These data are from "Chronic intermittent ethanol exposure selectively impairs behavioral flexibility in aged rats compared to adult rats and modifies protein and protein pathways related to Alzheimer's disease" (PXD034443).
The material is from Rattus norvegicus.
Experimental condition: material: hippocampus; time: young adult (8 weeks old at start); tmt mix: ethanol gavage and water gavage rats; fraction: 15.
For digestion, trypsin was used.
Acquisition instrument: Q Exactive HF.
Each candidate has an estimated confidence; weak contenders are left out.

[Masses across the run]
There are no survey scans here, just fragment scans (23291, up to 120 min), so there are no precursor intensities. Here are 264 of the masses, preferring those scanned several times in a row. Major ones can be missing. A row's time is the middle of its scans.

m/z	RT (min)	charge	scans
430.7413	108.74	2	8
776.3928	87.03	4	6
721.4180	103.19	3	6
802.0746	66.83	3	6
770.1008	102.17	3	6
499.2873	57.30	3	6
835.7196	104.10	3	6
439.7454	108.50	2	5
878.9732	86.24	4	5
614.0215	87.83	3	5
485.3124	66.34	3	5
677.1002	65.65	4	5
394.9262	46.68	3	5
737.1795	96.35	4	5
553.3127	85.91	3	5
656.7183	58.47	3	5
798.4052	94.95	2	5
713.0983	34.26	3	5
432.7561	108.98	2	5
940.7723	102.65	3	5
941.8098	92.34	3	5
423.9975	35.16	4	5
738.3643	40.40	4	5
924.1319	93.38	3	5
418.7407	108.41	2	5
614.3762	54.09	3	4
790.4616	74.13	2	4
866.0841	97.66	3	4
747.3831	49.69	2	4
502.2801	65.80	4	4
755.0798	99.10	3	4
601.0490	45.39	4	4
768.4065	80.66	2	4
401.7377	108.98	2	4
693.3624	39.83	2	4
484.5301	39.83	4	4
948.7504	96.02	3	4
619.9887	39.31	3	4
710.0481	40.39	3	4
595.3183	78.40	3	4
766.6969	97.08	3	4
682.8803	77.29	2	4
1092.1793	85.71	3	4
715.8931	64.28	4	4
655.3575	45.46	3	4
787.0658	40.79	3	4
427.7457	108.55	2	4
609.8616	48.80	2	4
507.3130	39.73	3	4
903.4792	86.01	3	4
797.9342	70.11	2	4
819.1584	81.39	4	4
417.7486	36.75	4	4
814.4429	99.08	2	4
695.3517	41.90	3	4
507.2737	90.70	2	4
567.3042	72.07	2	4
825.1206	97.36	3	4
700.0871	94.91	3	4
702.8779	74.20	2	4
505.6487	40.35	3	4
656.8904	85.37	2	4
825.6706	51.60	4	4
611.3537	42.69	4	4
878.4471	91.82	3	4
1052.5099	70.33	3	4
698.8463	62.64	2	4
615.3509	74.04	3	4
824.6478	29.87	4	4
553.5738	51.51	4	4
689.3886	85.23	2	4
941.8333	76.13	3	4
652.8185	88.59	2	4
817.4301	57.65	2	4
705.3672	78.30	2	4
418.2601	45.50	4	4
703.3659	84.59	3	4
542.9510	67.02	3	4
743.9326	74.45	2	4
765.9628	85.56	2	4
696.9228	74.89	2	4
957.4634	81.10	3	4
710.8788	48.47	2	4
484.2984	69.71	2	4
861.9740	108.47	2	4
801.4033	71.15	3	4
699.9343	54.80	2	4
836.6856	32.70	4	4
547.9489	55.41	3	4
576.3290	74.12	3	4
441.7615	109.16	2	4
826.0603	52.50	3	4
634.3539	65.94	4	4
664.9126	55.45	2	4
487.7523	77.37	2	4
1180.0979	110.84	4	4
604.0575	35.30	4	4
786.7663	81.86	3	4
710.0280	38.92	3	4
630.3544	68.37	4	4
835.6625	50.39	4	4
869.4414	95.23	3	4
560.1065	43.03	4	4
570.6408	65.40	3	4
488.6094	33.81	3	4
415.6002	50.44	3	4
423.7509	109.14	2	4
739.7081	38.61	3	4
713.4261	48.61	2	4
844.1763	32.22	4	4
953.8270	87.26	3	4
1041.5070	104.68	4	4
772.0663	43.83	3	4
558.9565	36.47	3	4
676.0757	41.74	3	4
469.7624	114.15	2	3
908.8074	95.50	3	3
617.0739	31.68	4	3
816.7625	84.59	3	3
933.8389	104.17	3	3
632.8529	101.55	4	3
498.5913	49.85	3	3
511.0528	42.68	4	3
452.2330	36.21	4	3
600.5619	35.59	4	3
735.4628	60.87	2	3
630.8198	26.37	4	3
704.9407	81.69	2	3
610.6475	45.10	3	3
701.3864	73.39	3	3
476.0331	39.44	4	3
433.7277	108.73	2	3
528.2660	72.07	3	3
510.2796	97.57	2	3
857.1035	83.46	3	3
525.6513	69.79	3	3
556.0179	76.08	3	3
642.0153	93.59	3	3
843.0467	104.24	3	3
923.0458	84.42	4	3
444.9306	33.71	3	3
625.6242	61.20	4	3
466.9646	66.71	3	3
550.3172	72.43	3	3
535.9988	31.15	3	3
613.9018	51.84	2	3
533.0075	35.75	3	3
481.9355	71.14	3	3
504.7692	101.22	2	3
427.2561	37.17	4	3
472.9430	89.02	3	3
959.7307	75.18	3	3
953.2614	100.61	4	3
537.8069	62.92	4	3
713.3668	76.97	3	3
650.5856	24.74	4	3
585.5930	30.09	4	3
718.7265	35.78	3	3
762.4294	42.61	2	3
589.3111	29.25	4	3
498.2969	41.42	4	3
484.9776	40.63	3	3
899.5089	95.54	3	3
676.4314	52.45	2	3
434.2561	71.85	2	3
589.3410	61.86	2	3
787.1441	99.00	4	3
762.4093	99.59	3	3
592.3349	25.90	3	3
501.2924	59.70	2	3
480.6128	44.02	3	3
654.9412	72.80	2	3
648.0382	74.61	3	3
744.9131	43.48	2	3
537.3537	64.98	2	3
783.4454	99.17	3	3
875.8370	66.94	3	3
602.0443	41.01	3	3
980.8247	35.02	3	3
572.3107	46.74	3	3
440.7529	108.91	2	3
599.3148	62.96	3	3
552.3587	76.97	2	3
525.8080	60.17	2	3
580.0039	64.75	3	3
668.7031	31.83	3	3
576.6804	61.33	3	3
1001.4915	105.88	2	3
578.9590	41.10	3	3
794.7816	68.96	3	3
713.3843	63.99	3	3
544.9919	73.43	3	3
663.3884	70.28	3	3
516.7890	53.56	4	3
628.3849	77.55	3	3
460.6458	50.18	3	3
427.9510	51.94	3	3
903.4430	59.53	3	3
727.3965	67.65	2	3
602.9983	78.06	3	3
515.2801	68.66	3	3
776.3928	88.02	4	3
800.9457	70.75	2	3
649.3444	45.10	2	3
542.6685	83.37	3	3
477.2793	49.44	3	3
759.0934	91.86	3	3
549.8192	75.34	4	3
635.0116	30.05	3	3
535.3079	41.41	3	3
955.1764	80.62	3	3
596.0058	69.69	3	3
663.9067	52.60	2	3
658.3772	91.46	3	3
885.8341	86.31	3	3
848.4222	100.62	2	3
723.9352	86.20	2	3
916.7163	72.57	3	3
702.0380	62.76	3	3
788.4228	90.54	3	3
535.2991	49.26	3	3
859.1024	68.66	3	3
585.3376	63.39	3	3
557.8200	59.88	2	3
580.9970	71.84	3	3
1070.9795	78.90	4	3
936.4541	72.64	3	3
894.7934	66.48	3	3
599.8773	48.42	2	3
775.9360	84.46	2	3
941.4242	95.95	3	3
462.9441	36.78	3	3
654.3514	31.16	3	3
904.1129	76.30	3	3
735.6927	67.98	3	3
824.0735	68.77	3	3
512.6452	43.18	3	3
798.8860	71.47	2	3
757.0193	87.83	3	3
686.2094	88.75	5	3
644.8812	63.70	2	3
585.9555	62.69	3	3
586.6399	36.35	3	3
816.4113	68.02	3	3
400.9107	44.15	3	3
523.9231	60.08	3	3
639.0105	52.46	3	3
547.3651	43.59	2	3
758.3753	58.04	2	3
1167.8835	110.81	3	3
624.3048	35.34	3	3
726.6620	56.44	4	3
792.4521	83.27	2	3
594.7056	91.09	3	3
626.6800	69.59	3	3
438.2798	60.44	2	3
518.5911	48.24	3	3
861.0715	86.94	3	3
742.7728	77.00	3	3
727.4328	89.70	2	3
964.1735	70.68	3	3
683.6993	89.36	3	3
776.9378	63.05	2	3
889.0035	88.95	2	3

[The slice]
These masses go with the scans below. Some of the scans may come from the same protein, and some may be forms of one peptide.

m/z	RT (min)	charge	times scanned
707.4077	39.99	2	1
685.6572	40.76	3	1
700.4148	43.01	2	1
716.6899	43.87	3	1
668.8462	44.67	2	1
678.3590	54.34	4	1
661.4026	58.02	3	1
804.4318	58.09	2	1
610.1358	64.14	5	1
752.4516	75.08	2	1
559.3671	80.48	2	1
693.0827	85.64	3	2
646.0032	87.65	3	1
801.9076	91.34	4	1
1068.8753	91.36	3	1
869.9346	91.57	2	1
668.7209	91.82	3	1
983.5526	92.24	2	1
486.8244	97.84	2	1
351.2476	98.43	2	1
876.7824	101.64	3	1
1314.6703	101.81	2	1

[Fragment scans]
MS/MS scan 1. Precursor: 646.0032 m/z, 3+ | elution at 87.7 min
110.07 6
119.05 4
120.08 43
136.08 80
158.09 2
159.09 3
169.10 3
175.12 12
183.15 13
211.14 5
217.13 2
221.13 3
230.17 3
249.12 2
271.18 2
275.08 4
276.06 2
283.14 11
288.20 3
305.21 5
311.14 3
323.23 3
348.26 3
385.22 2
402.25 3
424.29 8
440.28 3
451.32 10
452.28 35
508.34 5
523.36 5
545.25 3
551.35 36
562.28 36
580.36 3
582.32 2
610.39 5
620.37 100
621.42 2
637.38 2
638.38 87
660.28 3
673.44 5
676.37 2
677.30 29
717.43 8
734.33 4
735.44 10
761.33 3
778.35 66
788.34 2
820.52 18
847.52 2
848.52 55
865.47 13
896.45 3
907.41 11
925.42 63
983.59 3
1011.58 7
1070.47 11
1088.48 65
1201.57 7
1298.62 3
Assigned peaks: Imm-F = 120.08, Imm-Y = 136.08, y1-NH3 = 158.09, y1 = 175.12, PI-CO internal = 183.15, PI internal = 211.14, FT-CO internal = 221.13, FT internal = 249.12, y2-NH3 = 271.18, C(+57.02)N internal = 275.08, DC(+57.02) internal = 276.06, YF-CO internal = 283.14, y2 = 288.20, tag ion = 305.21, YF internal = 311.14, y3-NH3 = 385.22, y3 = 402.25, a1 = 424.29, b1 = 452.28, a2 = 523.36, y4-NH3 = 545.25, b2 = 551.35, y4 = 562.28, a3 = 610.39, b3-H2O = 620.37, b3 = 638.38, y5-NH3 = 660.28, y5 = 677.30, b4-H2O = 717.43, b4 = 735.44, y6-NH3 = 761.33, y6 = 778.35, a5 = 820.52, b5 = 848.52, y7-H2O = 907.41, y7 = 925.42, a6 = 983.59, b6 = 1011.58, y8-H2O = 1070.47, y8 = 1088.48, y9 = 1201.57, y10 = 1298.62
Best hit: (+304.21)-FVSPIYFTDC(+57.02)NLR (very high, 99%)

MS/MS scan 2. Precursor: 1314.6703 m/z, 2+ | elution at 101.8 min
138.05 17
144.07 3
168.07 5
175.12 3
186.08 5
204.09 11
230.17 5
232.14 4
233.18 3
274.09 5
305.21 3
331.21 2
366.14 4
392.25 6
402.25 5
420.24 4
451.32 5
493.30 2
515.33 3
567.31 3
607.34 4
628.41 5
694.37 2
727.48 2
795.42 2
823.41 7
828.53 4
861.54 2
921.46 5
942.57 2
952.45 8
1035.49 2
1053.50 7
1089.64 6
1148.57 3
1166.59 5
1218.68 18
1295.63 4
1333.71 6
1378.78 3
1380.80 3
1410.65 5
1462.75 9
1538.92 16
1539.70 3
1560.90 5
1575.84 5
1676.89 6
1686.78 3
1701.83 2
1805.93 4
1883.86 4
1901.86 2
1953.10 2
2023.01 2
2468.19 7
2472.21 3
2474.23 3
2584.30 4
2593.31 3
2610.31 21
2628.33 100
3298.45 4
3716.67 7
Assigned peaks: y1 = 175.12, y2 = 232.14, tag ion = 305.21, y3 = 331.21, b1 = 392.25, y4 = 402.25, b2 = 493.30, y5 = 515.33, b3 = 607.34, y6 = 628.41, b4 = 694.37, y7 = 727.48, a5 = 795.42, b5 = 823.41, y8 = 828.53, y9 = 942.57, b6 = 952.45, b7-H2O = 1035.49, b7 = 1053.50, y10 = 1089.64, b8-H2O = 1148.57, b8 = 1166.59, y11 = 1218.68, b9 = 1295.63, y12 = 1333.71, b10 = 1410.65, y13 = 1462.75, b11 = 1539.70, y14 = 1575.84, y15 = 1676.89, b12 = 1686.78, y16 = 1805.93, b14-H2O = 1883.86, b14 = 1901.86, prec = 2628.33
Best hit: (+304.21)-STNSEETIEDEFNTVLLAVGR (very high, 99%)

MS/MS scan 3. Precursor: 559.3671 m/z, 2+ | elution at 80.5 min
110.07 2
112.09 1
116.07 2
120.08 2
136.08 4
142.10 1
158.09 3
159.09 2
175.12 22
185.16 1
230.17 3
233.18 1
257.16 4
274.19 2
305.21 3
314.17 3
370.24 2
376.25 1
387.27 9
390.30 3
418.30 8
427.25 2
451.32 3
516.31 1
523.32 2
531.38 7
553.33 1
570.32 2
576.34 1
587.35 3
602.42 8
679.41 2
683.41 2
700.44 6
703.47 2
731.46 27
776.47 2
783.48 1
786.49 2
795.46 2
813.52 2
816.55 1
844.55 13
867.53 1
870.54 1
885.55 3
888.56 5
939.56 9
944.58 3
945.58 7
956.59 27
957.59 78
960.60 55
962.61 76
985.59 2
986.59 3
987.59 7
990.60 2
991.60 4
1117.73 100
Assigned peaks: Imm-R-NH3 = 112.09, y1-NH3 = 158.09, y1 = 175.12, y2-NH3 = 257.16, y2 = 274.19, tag ion = 305.21, LAE internal = 314.17, y3-NH3 = 370.24, y3 = 387.27, a1 = 390.30, b1 = 418.30, LAEL internal = 427.25, y4 = 516.31, b2 = 531.38, y5-NH3 = 570.32, y5 = 587.35, b3 = 602.42, y6-NH3 = 683.41, y6 = 700.44, a4 = 703.47, b4 = 731.46, a5 = 816.55, b5 = 844.55, prec = 1117.73
Best hit: (+304.21)-LLAELVR (very high, 99%)

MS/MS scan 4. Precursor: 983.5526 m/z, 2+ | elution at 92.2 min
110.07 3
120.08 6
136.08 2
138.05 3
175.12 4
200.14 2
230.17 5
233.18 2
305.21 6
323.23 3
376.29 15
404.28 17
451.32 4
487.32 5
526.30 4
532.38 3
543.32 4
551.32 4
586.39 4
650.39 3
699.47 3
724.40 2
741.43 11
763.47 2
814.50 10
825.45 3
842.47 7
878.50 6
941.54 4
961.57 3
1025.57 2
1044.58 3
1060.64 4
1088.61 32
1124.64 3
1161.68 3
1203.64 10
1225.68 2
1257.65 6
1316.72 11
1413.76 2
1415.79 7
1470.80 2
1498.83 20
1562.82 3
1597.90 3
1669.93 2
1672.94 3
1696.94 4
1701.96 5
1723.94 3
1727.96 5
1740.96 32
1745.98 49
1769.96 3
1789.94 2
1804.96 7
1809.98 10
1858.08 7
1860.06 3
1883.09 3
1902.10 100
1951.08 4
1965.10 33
Assigned peaks: Imm-F = 120.08, y1 = 175.12, tag ion = 305.21, a1 = 376.29, b1 = 404.28, b2-CH4SO = 487.32, y5-NH3 = 526.30, y5 = 543.32, b2 = 551.32, b3-CH4SO = 586.39, b3 = 650.39, b4-CH4SO = 699.47, y7-NH3 = 724.40, y7 = 741.43, b4 = 763.47, b5-CH4SO = 814.50, y8-NH3 = 825.45, y8 = 842.47, b5 = 878.50, y9 = 941.54, b6-CH4SO = 961.57, b6 = 1025.57, b7-CH4SO = 1060.64, y10 = 1088.61, b7 = 1124.64, b8-CH4SO = 1161.68, y11 = 1203.64, b8 = 1225.68, y12 = 1316.72, y13 = 1415.79, y14-CH4SO = 1498.83, y14 = 1562.82, b13-H2O = 1672.94
Best hit: (+304.21)-VM(+15.99)VLDFVTPTPLGTR (very high, 99%)

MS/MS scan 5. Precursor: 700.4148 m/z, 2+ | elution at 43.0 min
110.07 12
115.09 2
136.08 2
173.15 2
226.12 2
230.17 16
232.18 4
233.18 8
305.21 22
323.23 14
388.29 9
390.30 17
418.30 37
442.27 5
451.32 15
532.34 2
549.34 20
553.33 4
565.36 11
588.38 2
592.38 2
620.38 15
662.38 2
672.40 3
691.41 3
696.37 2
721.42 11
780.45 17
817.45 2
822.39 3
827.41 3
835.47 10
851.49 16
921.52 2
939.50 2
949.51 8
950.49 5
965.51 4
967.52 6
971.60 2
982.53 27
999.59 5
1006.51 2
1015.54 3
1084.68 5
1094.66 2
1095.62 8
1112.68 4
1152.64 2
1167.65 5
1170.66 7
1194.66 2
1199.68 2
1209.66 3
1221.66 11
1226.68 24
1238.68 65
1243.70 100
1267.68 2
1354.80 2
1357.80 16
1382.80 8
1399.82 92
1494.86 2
Assigned peaks: tag ion = 305.21, a1 = 390.30, b1 = 418.30, y1 = 451.32, b2 = 549.34, y2 = 565.36, a3 = 592.38, b3 = 620.38, y3-NH3 = 662.38, prec-H2O++ = 691.41, b4 = 721.42, y4 = 780.45, b5-H2O = 817.45, b5 = 835.47, y5 = 851.49, a6 = 921.52, b6 = 949.51, y6-NH3 = 965.51, y6 = 982.53, prec = 1399.82
Best hit: (+304.21)-IMATNNK(+304.21) (very high, 99%)

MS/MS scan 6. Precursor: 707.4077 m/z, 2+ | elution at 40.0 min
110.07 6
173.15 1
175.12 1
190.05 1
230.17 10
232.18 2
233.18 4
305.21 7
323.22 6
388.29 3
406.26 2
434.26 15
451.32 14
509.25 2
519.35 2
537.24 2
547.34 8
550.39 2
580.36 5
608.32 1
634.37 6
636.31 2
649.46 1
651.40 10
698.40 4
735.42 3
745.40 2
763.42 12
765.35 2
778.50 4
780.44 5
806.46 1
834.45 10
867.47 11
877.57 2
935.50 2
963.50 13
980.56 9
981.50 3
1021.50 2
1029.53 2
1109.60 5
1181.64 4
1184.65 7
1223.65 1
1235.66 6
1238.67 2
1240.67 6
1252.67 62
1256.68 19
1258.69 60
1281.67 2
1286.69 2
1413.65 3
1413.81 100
Assigned peaks: tag ion = 305.21, a1 = 406.26, b1 = 434.26, y1 = 451.32, a2 = 519.35, b2 = 547.34, y2 = 580.36, b3 = 634.37, y3 = 651.40, prec-H2O++ = 698.40, a4 = 735.42, b4-H2O = 745.40, b4 = 763.42, y4 = 780.44, a5 = 806.46, b5 = 834.45, y5 = 867.47, a6 = 935.50, b6 = 963.50, y6 = 980.56, prec = 1413.81
Best hit: (+304.21)-ELSEAEK(+304.21) (very high, 99%)

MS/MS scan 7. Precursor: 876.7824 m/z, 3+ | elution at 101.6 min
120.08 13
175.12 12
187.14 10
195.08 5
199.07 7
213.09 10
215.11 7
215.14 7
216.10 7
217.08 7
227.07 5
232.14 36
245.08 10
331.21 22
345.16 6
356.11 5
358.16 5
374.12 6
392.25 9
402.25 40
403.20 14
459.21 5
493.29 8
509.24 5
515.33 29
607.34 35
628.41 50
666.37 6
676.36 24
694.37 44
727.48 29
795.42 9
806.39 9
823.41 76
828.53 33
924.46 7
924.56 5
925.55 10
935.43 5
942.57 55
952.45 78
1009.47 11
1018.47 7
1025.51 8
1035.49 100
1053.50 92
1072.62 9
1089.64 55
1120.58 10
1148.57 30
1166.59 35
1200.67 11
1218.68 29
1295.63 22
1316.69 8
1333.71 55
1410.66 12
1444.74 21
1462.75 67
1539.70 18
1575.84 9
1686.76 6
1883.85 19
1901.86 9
Same neutral mass as scan 2, in a different charge state and at about the same time. Recurring here: that scan's y7, y8, y9, y10, y11, y12, y13 and y14.
Assigned peaks: Imm-F = 120.08, y1 = 175.12, TI-CO internal = 187.14, SE-H2O internal = 199.07, y2-NH3 = 215.11, TI internal = 215.14, TN internal = 216.10, SE internal = 217.08, ED-H2O internal = 227.07, y2 = 232.14, ED internal = 245.08, y3 = 331.21, EDE-H2O internal = 356.11, IED internal = 358.16, EDE internal = 374.12, b1 = 392.25, y4 = 402.25, TIED internal = 459.21, b2 = 493.29, y5 = 515.33, b3 = 607.34, y6 = 628.41, a4 = 666.37, b4-H2O = 676.36, b4 = 694.37, y7 = 727.48, a5 = 795.42, b5-NH3 = 806.39, b5 = 823.41, y8 = 828.53, a6 = 924.46, y9-H2O = 924.56, y9-NH3 = 925.55, b6-NH3 = 935.43, y9 = 942.57, b6 = 952.45, a7 = 1025.51, b7-H2O = 1035.49, b7 = 1053.50, y10-NH3 = 1072.62, y10 = 1089.64, b8-H2O = 1148.57, b8 = 1166.59, y11-H2O = 1200.67, y11 = 1218.68, b9 = 1295.63, y12-NH3 = 1316.69, y12 = 1333.71, b10 = 1410.66, y13-H2O = 1444.74, y13 = 1462.75, b11 = 1539.70, y14 = 1575.84, b12 = 1686.76, b14-H2O = 1883.85, b14 = 1901.86
Best hit: (+304.21)-STNSEETIEDEFNTVLLAVGR (very high, 99%)

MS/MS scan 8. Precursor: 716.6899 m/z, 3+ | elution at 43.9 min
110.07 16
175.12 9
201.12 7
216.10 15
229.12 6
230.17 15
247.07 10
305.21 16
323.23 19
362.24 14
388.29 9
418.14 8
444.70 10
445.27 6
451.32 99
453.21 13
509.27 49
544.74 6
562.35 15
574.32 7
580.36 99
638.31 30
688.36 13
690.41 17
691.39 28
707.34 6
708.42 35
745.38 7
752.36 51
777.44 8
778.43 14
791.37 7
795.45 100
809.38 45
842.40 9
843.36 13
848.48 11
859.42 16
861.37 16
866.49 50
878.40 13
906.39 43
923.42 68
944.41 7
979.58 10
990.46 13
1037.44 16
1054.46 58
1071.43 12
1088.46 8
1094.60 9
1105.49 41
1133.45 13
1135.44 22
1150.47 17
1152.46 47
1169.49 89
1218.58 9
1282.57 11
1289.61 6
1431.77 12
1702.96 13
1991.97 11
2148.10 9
Assigned peaks: DL-CO internal = 201.12, SQ internal = 216.10, DL internal = 229.12, MD internal = 247.07, tag ion = 305.21, b1 = 362.24, GNMD internal = 418.14, b2-CH4SO = 445.27, y1 = 451.32, b2 = 509.27, y2-H2O = 562.35, b3-CH4SO = 574.32, y2 = 580.36, b3 = 638.31, b4-CH4SO = 688.36, y3-H2O = 690.41, y3-NH3 = 691.39, y3 = 708.42, b5-CH4SO = 745.38, b4 = 752.36, y4-H2O = 777.44, y4-NH3 = 778.43, b5-H2O = 791.37, y4 = 795.45, b5 = 809.38, y5-H2O = 848.48, b6-CH4SO = 859.42, y5 = 866.49, b6-NH3 = 906.39, b6 = 923.42, y6 = 979.58, b7-CH4SO = 990.46, b7-NH3 = 1037.44, b7 = 1054.46, y7 = 1094.60, b8-CH4SO = 1105.49, b8-NH3 = 1152.46, b8 = 1169.49, b9-CH4SO = 1218.58, b9 = 1282.57, b10-CH4SO = 1289.61
Best hit: (+304.21)-GM(+15.99)ENGNMDLASQEK(+304.21) (very high, 99%)

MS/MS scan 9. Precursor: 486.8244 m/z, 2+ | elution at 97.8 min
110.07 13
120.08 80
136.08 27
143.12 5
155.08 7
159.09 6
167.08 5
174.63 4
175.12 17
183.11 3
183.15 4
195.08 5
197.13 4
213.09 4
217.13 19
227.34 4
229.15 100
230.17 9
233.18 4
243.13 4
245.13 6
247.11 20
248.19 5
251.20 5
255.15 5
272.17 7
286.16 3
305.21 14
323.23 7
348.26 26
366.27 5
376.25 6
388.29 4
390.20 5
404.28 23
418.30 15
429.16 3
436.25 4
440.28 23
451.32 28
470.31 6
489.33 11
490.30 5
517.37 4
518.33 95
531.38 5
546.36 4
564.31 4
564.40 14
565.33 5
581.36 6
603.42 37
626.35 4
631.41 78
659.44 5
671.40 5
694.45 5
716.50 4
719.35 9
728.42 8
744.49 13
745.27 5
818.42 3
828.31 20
Assigned peaks: none made
Best hit: unknown

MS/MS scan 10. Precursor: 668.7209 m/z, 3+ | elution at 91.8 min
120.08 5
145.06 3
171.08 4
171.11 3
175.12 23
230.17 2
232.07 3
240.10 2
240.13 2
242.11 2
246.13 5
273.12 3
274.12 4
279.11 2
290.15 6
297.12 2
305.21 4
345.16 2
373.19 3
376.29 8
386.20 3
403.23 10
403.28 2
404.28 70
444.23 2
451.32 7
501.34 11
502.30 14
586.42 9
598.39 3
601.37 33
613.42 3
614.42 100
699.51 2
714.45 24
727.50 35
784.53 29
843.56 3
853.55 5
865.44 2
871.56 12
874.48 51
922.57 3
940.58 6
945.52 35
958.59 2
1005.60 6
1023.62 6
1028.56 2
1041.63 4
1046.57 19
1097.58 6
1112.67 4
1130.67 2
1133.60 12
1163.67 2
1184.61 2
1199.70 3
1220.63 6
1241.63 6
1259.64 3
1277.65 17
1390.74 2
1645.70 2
Assigned peaks: GS internal = 145.06, LG internal = 171.11, y1 = 175.12, AC(+57.02) internal = 232.07, C(+57.02)I-CO internal = 246.13, y2-NH3 = 273.12, C(+57.02)I internal = 274.12, y2 = 290.15, tag ion = 305.21, AC(+57.02)I internal = 345.16, C(+57.02)IV internal = 373.19, a1 = 376.29, y3-NH3 = 386.20, y3 = 403.23, b1 = 404.28, AC(+57.02)IV internal = 444.23, b2 = 501.34, y4 = 502.30, a3 = 586.42, y5 = 601.37, b3 = 614.42, a4 = 699.51, y6 = 714.45, b4 = 727.50, b5 = 784.53, a6 = 843.56, b6-H2O = 853.55, b6 = 871.56, y7 = 874.48, b7-H2O = 940.58, y8 = 945.52, b7 = 958.59, y9-H2O = 1028.56, b8-H2O = 1041.63, y9 = 1046.57, b9-H2O = 1112.67, b9 = 1130.67, y10 = 1133.60, y11 = 1220.63, y12-H2O = 1259.64, y12 = 1277.65, y13 = 1390.74
Best hit: (+304.21)-VPLLGSSTAC(+57.02)IVVLDR (very high, 99%)

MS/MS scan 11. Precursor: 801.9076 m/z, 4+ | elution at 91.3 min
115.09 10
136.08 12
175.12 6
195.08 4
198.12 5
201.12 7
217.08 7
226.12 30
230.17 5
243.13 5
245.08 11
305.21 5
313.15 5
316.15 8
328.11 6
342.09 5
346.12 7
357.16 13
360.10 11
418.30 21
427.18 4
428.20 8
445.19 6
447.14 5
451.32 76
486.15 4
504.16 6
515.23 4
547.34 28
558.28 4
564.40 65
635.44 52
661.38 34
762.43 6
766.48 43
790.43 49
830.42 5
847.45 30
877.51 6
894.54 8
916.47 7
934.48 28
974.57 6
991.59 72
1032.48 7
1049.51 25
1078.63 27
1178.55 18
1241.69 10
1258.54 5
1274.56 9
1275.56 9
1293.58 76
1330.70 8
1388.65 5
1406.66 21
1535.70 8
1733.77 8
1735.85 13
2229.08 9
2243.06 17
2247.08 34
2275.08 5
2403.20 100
Assigned peaks: Imm-Y = 136.08, PQ-CO internal = 198.12, TD internal = 217.08, PQ internal = 226.12, IE internal = 243.13, DE internal = 245.08, tag ion = 305.21, SPQ internal = 313.15, TDV internal = 316.15, ETD-H2O internal = 328.11, DED-H2O internal = 342.09, ETD internal = 346.12, PQM internal = 357.16, DED internal = 360.10, b1 = 418.30, PQMA internal = 428.20, ETDV internal = 445.19, SDED internal = 447.14, y1 = 451.32, b2 = 547.34, y2 = 564.40, y3 = 635.44, b3 = 661.38, a4 = 762.43, y4 = 766.48, b4 = 790.43, b5-NH3 = 830.42, b5 = 847.45, y5-NH3 = 877.51, y5 = 894.54, b6-H2O = 916.47, b6 = 934.48, y6-NH3 = 974.57, y6 = 991.59, b7-NH3 = 1032.48, b7 = 1049.51, y7 = 1078.63, b8 = 1178.55, y8 = 1241.69, b9-H2O = 1275.56, b9 = 1293.58, b10-H2O = 1388.65, b10 = 1406.66, b11 = 1535.70, b13-H2O = 1733.77
Best hit: (+304.21)-LENEGSDEDIETDVLYSPQMALK(+304.21) (very high, 99%)

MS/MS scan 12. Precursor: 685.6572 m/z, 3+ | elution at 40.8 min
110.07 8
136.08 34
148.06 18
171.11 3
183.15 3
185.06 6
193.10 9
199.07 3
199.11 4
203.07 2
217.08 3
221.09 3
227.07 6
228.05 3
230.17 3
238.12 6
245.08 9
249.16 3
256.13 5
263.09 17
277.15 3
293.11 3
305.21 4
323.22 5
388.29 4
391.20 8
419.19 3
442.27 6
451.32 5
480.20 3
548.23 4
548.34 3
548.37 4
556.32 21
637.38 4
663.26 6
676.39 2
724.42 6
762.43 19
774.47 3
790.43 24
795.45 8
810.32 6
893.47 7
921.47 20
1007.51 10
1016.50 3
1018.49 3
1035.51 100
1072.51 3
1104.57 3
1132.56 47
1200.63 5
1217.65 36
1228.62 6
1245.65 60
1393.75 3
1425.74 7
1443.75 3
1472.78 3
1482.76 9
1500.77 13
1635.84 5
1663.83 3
Assigned peaks: Imm-H = 110.07, Imm-Y = 136.08, y1 = 148.06, PT-CO internal = 171.11, GY-CO internal = 193.10, PT internal = 199.11, GY internal = 221.09, PTG-H2O internal = 238.12, y2-H2O = 245.08, PTG internal = 256.13, y2 = 263.09, YE internal = 293.11, tag ion = 305.21, PTGY internal = 419.19, b1 = 442.27, NPHM internal = 480.20, PTGYE internal = 548.23, b2 = 556.32, PTGYED internal = 663.26, a4 = 762.43, b4 = 790.43, y7 = 810.32, a5 = 893.47, b5 = 921.47, a6 = 1007.51, b6-NH3 = 1018.49, b6 = 1035.51, a7 = 1104.57, b7 = 1132.56, a8 = 1217.65, b8-NH3 = 1228.62, b8 = 1245.65, b10-H2O = 1425.74, b10 = 1443.75, a11 = 1472.78, b11-H2O = 1482.76, b11 = 1500.77, a12 = 1635.84, b12 = 1663.83
Best hit: (+304.21)-HNPHMNPLPTGYEDE (very high, 99%)

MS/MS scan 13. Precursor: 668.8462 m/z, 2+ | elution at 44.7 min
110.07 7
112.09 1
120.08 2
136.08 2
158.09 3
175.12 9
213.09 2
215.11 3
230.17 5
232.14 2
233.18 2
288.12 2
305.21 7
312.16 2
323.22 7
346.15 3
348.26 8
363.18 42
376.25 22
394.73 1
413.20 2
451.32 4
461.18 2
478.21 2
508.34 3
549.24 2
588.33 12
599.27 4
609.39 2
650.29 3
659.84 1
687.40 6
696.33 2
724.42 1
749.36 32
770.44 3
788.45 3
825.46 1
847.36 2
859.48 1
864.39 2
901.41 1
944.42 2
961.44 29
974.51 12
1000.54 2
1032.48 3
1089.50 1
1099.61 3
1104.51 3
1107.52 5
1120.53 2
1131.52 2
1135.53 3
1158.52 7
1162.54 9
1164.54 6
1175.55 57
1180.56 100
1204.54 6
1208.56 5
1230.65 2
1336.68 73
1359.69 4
Assigned peaks: Imm-R-NH3 = 112.09, y1-NH3 = 158.09, y1 = 175.12, y2-NH3 = 215.11, y2 = 232.14, TAD internal = 288.12, tag ion = 305.21, PDV internal = 312.16, y3-NH3 = 346.15, a1 = 348.26, y3 = 363.18, b1 = 376.25, PDVT internal = 413.20, y4-NH3 = 461.18, y4 = 478.21, y5 = 549.24, b3 = 588.33, PDVTAD internal = 599.27, y6 = 650.29, prec-H2O++ = 659.84, b4 = 687.40, y7 = 749.36, b5-H2O = 770.44, b5 = 788.45, y8-NH3 = 847.36, b6 = 859.48, y8 = 864.39, y9-NH3 = 944.42, y9 = 961.44, b7 = 974.51, prec = 1336.68
Best hit: (+304.21)-APDVTADMGR (very high, 99%)

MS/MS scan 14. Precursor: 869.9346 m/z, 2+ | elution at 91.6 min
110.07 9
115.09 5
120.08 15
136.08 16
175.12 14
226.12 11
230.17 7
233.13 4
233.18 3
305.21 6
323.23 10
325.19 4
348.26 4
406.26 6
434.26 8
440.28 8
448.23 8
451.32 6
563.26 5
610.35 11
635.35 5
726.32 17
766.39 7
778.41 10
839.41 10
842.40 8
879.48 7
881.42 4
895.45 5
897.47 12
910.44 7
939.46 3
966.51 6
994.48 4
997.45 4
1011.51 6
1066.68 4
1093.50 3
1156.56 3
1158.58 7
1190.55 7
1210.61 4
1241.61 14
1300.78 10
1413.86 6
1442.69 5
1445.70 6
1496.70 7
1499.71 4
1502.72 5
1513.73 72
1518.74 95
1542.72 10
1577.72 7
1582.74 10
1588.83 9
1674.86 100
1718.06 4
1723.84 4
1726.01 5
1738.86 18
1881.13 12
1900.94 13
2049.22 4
Assigned peaks: Imm-F = 120.08, Imm-Y = 136.08, y1 = 175.12, tag ion = 305.21, a1 = 406.26, b1 = 434.26, b4-CH4SO = 778.41, b4 = 842.40, y7 = 897.47, b5 = 939.46, y8-NH3 = 994.48, y8 = 1011.51, y9 = 1158.58, y10-CH4SO = 1241.61, prec = 1738.86
Best hit: (+304.21)-EM(+15.99)FNPMYALFR (high, 90%)

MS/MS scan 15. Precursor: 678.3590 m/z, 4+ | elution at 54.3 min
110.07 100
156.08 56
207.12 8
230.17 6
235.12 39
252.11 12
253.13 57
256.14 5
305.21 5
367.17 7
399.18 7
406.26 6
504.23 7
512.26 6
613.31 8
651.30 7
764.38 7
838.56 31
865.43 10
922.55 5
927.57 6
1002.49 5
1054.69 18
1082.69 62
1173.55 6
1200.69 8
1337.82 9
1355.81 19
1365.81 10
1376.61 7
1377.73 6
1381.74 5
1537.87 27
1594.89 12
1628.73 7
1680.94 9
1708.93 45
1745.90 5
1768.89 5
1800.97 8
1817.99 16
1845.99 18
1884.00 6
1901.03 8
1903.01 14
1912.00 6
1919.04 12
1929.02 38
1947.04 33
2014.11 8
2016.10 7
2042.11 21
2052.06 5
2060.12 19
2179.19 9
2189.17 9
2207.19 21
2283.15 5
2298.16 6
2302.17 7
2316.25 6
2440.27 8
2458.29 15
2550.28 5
Assigned peaks: Imm-H = 110.07, y1 = 156.08, y2-H2O = 235.12, NH internal = 252.11, y2 = 253.13, tag ion = 305.21, y3 = 367.17, FHN internal = 399.18, b1 = 406.26, y4 = 504.23, LFHN internal = 512.26, y5 = 651.30, y6 = 764.38, b2 = 838.56, y7 = 865.43, y8 = 1002.49, a4 = 1054.69, b4 = 1082.69, y10 = 1173.55, a6 = 1337.82, b6 = 1365.81, b8 = 1537.87, b9 = 1594.89, y14 = 1628.73, a10 = 1680.94, b10 = 1708.93, a11 = 1817.99, b11 = 1845.99, a12 = 1919.04, b12-H2O = 1929.02, b12 = 1947.04, b13-H2O = 2042.11, b13 = 2060.12, a14 = 2179.19, b14-H2O = 2189.17, b14 = 2207.19, b16-H2O = 2440.27, b16 = 2458.29
Best hit: (+304.21)-TK(+304.21)PFPWGDGNHTLFHNPH (very high, 99%)

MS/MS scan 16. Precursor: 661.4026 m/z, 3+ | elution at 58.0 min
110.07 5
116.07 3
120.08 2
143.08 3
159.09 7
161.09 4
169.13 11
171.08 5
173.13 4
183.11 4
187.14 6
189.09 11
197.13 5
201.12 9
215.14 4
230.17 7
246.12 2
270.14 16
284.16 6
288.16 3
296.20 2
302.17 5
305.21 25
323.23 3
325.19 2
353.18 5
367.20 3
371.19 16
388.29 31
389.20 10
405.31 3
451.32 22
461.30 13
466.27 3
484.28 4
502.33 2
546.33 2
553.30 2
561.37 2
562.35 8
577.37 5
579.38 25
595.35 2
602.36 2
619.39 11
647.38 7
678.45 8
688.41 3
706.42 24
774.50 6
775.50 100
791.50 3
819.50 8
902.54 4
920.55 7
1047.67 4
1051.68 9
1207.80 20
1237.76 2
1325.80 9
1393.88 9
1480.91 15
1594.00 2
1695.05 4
Assigned peaks: Imm-W = 159.09, a2 = 161.09, PV-CO internal = 169.13, b2-H2O = 171.08, TV-CO internal = 173.13, TV-H2O internal = 183.11, TL-CO internal = 187.14, b2 = 189.09, PV internal = 197.13, TV internal = 201.12, TL internal = 215.14, b3-H2O = 270.14, TVT-H2O internal = 284.16, b3 = 288.16, TVT internal = 302.17, tag ion = 305.21, PVQ internal = 325.19, b4-H2O = 371.19, b4 = 389.20, y1 = 451.32, b5-H2O = 484.28, y2-H2O = 561.37, y2-NH3 = 562.35, y2 = 579.38, b8-H2O++ = 595.35, WK(+304.21) internal = 619.39, y3 = 678.45, SWK(+304.21)-H2O internal = 688.41, SWK(+304.21) internal = 706.42, y4 = 775.50, LSWK(+304.21) internal = 819.50, y5 = 1207.80, y6 = 1393.88, y7 = 1480.91, y8 = 1594.00, y9 = 1695.05
Best hit: STVTLSWK(+304.21)PVQK(+304.21) (very high, 99%)

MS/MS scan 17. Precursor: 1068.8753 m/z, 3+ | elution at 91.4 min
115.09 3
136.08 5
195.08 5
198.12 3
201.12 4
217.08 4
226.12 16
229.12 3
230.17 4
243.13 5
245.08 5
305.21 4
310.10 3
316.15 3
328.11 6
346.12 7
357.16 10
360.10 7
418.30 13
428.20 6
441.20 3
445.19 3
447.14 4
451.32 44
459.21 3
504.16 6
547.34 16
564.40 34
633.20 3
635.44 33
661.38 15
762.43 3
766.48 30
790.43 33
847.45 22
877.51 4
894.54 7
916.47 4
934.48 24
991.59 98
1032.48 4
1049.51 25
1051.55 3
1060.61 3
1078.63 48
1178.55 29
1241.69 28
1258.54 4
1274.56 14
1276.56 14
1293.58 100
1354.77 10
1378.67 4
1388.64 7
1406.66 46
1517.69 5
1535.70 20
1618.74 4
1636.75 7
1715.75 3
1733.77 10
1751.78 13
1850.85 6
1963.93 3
The same neutral mass as scan 11, at another charge and at about the same time. Recurring here: scan 11's y1, y2, y3, y4, y5, y6, y7 and y8.
Assigned peaks: Imm-Y = 136.08, PQ-CO internal = 198.12, DI-CO internal = 201.12, TD internal = 217.08, PQ internal = 226.12, DI internal = 229.12, IE internal = 243.13, DE internal = 245.08, tag ion = 305.21, TDV internal = 316.15, ETD-H2O internal = 328.11, ETD internal = 346.12, PQM internal = 357.16, DED internal = 360.10, b1 = 418.30, PQMA internal = 428.20, ETDV internal = 445.19, SDED internal = 447.14, y1 = 451.32, DIET internal = 459.21, b2 = 547.34, y2 = 564.40, y3 = 635.44, b3 = 661.38, a4 = 762.43, y4 = 766.48, b4 = 790.43, b5 = 847.45, y5-NH3 = 877.51, y5 = 894.54, b6-H2O = 916.47, b6 = 934.48, y6 = 991.59, b7-NH3 = 1032.48, b7 = 1049.51, y7-H2O = 1060.61, y7 = 1078.63, b8 = 1178.55, y8 = 1241.69, b9-NH3 = 1276.56, b9 = 1293.58, y9 = 1354.77, a10 = 1378.67, b10-H2O = 1388.64, b10 = 1406.66, b11-H2O = 1517.69, b11 = 1535.70, b12-H2O = 1618.74, b12 = 1636.75, b13-H2O = 1733.77, b13 = 1751.78, b14 = 1850.85, b15 = 1963.93
Best hit: (+304.21)-LENEGSDEDIETDVLYSPQMALK(+304.21) (very high, 99%)

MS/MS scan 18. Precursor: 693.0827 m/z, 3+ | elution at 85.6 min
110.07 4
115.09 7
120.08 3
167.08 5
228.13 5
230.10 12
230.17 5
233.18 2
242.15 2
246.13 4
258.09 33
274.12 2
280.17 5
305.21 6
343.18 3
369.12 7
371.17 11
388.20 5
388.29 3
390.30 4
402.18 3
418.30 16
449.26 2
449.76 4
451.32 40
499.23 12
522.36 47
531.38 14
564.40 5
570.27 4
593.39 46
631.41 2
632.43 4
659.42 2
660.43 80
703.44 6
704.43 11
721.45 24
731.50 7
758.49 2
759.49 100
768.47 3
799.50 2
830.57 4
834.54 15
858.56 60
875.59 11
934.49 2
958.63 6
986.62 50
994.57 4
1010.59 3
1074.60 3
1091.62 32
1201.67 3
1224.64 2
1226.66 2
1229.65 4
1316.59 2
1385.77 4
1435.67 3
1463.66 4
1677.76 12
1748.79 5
Assigned peaks: VQ internal = 228.13, PC(+57.02)-CO internal = 230.10, LQ internal = 242.15, C(+57.02)L-CO internal = 246.13, PC(+57.02) internal = 258.09, C(+57.02)L internal = 274.12, tag ion = 305.21, PC(+57.02)L internal = 371.17, a1 = 390.30, C(+57.02)LQ internal = 402.18, b1 = 418.30, y1 = 451.32, QPC(+57.02)L internal = 499.23, y2 = 522.36, b2 = 531.38, PC(+57.02)LQA internal = 570.27, y3 = 593.39, a3 = 632.43, b3 = 660.43, y4-H2O = 703.44, y4-NH3 = 704.43, y4 = 721.45, a4 = 731.50, b4 = 759.49, a5 = 830.57, y5 = 834.54, b5 = 858.56, a6 = 958.63, b6 = 986.62, y6 = 994.57, y7-NH3 = 1074.60, y7 = 1091.62
Best hit: (+304.21)-LLEVVQPC(+57.02)LQAAK(+304.21) (very high, 99%)

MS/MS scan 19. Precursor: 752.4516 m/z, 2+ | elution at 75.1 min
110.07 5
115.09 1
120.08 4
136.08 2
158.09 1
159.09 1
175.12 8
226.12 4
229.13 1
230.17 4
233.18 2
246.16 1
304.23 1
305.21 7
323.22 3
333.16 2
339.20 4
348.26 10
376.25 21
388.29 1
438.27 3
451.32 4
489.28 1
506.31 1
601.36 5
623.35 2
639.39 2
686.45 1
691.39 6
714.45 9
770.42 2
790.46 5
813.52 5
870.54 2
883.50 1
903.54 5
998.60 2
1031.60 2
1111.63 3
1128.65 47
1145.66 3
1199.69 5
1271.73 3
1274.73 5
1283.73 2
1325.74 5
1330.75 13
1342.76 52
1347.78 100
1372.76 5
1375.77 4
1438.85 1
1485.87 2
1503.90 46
Assigned peaks: Imm-F = 120.08, y1-NH3 = 158.09, y1 = 175.12, y2-NH3 = 229.13, y2 = 246.16, tag ion = 305.21, GQF internal = 333.16, PQL internal = 339.20, a1 = 348.26, b1 = 376.25, PQLV internal = 438.27, y4-NH3 = 489.28, y4 = 506.31, b3 = 601.36, PQLVGQ internal = 623.35, a4 = 686.45, y6 = 691.39, b4 = 714.45, y7 = 790.46, b5 = 813.52, b6 = 870.54, y8 = 903.54, b7 = 998.60, y9 = 1031.60, y10-NH3 = 1111.63, y10 = 1128.65, b8 = 1145.66, prec = 1503.90
Best hit: (+304.21)-APQLVGQFIAR (very high, 99%)

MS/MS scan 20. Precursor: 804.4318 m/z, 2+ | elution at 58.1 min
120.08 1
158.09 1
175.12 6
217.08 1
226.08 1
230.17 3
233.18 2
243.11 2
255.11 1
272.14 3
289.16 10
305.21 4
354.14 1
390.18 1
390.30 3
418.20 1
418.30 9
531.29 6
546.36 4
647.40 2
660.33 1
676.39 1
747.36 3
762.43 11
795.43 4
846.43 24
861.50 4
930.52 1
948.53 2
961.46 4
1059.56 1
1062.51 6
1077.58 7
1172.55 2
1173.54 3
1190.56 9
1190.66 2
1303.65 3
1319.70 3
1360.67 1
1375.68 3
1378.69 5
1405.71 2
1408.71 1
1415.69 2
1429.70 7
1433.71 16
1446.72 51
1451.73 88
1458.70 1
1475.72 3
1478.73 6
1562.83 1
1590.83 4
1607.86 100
Assigned peaks: y1-NH3 = 158.09, y1 = 175.12, y2-NH3 = 272.14, y2 = 289.16, tag ion = 305.21, a1 = 390.30, y3 = 418.20, b1 = 418.30, y4 = 531.29, b2 = 546.36, b3 = 647.40, y5 = 660.33, y6 = 747.36, b4 = 762.43, prec-H2O++ = 795.43, y7 = 846.43, b5 = 861.50, b6-H2O = 930.52, b6 = 948.53, y8 = 961.46, b7-H2O = 1059.56, y9 = 1062.51, b7 = 1077.58, y10-H2O = 1172.55, y10-NH3 = 1173.54, y10 = 1190.56, b8 = 1190.66, b9 = 1319.70, prec = 1607.86
Best hit: (+304.21)-LQTDVSELENR (very high, 99%)

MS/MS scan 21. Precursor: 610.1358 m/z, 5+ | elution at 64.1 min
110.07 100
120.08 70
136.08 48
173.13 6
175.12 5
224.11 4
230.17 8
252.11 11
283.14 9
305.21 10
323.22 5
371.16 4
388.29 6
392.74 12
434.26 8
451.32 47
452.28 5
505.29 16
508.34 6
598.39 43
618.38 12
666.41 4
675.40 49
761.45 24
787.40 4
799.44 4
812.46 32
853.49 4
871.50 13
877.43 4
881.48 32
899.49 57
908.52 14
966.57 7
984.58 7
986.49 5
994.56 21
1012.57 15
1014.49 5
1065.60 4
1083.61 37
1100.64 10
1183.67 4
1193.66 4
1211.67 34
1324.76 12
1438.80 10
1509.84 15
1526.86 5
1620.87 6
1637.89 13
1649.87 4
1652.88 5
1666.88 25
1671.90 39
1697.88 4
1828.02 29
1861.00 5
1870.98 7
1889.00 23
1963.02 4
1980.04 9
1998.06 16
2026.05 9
Assigned peaks: Imm-H = 110.07, Imm-F = 120.08, Imm-Y = 136.08, HN-CO internal = 224.11, HN internal = 252.11, tag ion = 305.21, b1 = 434.26, y1 = 451.32, b2 = 505.29, y2 = 598.39, b3 = 618.38, b4 = 675.40, y3 = 761.45, b5 = 812.46, a6 = 871.50, b6-H2O = 881.48, b6 = 899.49, y4 = 908.52, a7 = 984.58, b7-H2O = 994.56, b7 = 1012.57, b8-H2O = 1065.60, b8 = 1083.61, a9 = 1183.67, b9-H2O = 1193.66, b9 = 1211.67, b10 = 1324.76, b11 = 1438.80, b12 = 1509.84, b13-NH3 = 1620.87, b13 = 1637.89, a15 = 1861.00, b15-H2O = 1870.98, b15 = 1889.00, a16 = 1998.06, b16 = 2026.05
Best hit: (+304.21)-EALGHSIAQLNAQHNHLFYFK(+304.21) (low, 60%); or (+304.21)-EALGHSIAQLNAQHNHIFYFK(+304.21) (low, 40%)
I/L variants: identical fragment masses.

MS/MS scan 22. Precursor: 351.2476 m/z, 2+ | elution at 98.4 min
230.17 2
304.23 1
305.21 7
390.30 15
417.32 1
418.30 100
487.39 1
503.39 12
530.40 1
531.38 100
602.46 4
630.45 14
Assigned peaks: none made
Best hit: unidentified

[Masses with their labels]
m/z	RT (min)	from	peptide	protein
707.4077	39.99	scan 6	(+304.21)-ELSEAEK(+304.21)	Oga
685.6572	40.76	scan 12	(+304.21)-HNPHMNPLPTGYEDE	Cox6a1
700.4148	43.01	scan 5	(+304.21)-IMATNNK(+304.21)	Txnrd1
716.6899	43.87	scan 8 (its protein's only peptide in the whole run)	(+304.21)-GM(+15.99)ENGNMDLASQEK(+304.21)	Osbpl2 (rests on one peptide)
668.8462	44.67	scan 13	(+304.21)-APDVTADMGR	Man2c1
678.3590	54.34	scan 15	(+304.21)-TK(+304.21)PFPWGDGNHTLFHNPH	Cox6a1
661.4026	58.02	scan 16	STVTLSWK(+304.21)PVQK(+304.21)	Api5
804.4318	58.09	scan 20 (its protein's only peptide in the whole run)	(+304.21)-LQTDVSELENR	Lztfl1 (rests on one peptide)
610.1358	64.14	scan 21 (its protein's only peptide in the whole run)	(+304.21)-EALGHSIAQLNAQHNHLFYFK(+304.21) (I or L uncertain)	T-kininogen 2 (P08932) (or a close relative) (rests on one peptide)
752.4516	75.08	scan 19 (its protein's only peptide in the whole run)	(+304.21)-APQLVGQFIAR	Pdcd4 (rests on one peptide)
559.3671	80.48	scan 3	(+304.21)-LLAELVR	Huwe1
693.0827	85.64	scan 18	(+304.21)-LLEVVQPC(+57.02)LQAAK(+304.21)	Huwe1
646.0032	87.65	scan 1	(+304.21)-FVSPIYFTDC(+57.02)NLR	Man2c1
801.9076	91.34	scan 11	(+304.21)-LENEGSDEDIETDVLYSPQMALK(+304.21)	Oga
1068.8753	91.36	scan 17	(+304.21)-LENEGSDEDIETDVLYSPQMALK(+304.21)	Oga
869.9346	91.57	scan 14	(+304.21)-EM(+15.99)FNPMYALFR	Huwe1
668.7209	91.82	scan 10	(+304.21)-VPLLGSSTAC(+57.02)IVVLDR	Pptc7
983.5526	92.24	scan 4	(+304.21)-VM(+15.99)VLDFVTPTPLGTR	Txnrd1
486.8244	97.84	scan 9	unknown	-
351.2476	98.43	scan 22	unknown	-
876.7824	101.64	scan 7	(+304.21)-STNSEETIEDEFNTVLLAVGR	Txnrd1
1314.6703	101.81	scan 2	(+304.21)-STNSEETIEDEFNTVLLAVGR	Txnrd1

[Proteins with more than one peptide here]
- Scans 1 and 13: 2 peptides of Alpha-mannosidase 2C1 (Man2c1, P21139). These scans cover residues 20-32 and 892-901 of its 1040 residues.
- Scans 2, 4, 5 and 7: 3 peptides of Thioredoxin reductase 1, cytoplasmic (Txnrd1, O89049). These scans cover residues 38-52, 140-146 and 273-293 of its 499 residues.
- Scans 3, 14 and 18: 3 peptides of E3 ubiquitin-protein ligase HUWE1 (Huwe1, P51593). These scans cover residues 1636-1648, 2151-2157 and 4152-4162 of its 4454 residues.
- Scans 6, 11 and 17: 2 peptides of Protein O-GlcNAcase (Oga, Q8VIJ5). These scans cover residues 359-381 and 813-819 of its 916 residues.
- Scans 12 and 15: 2 peptides of Cytochrome c oxidase subunit 6A1, mitochondrial (Cox6a1, P10818). These scans cover residues 83-111 of its 111 residues.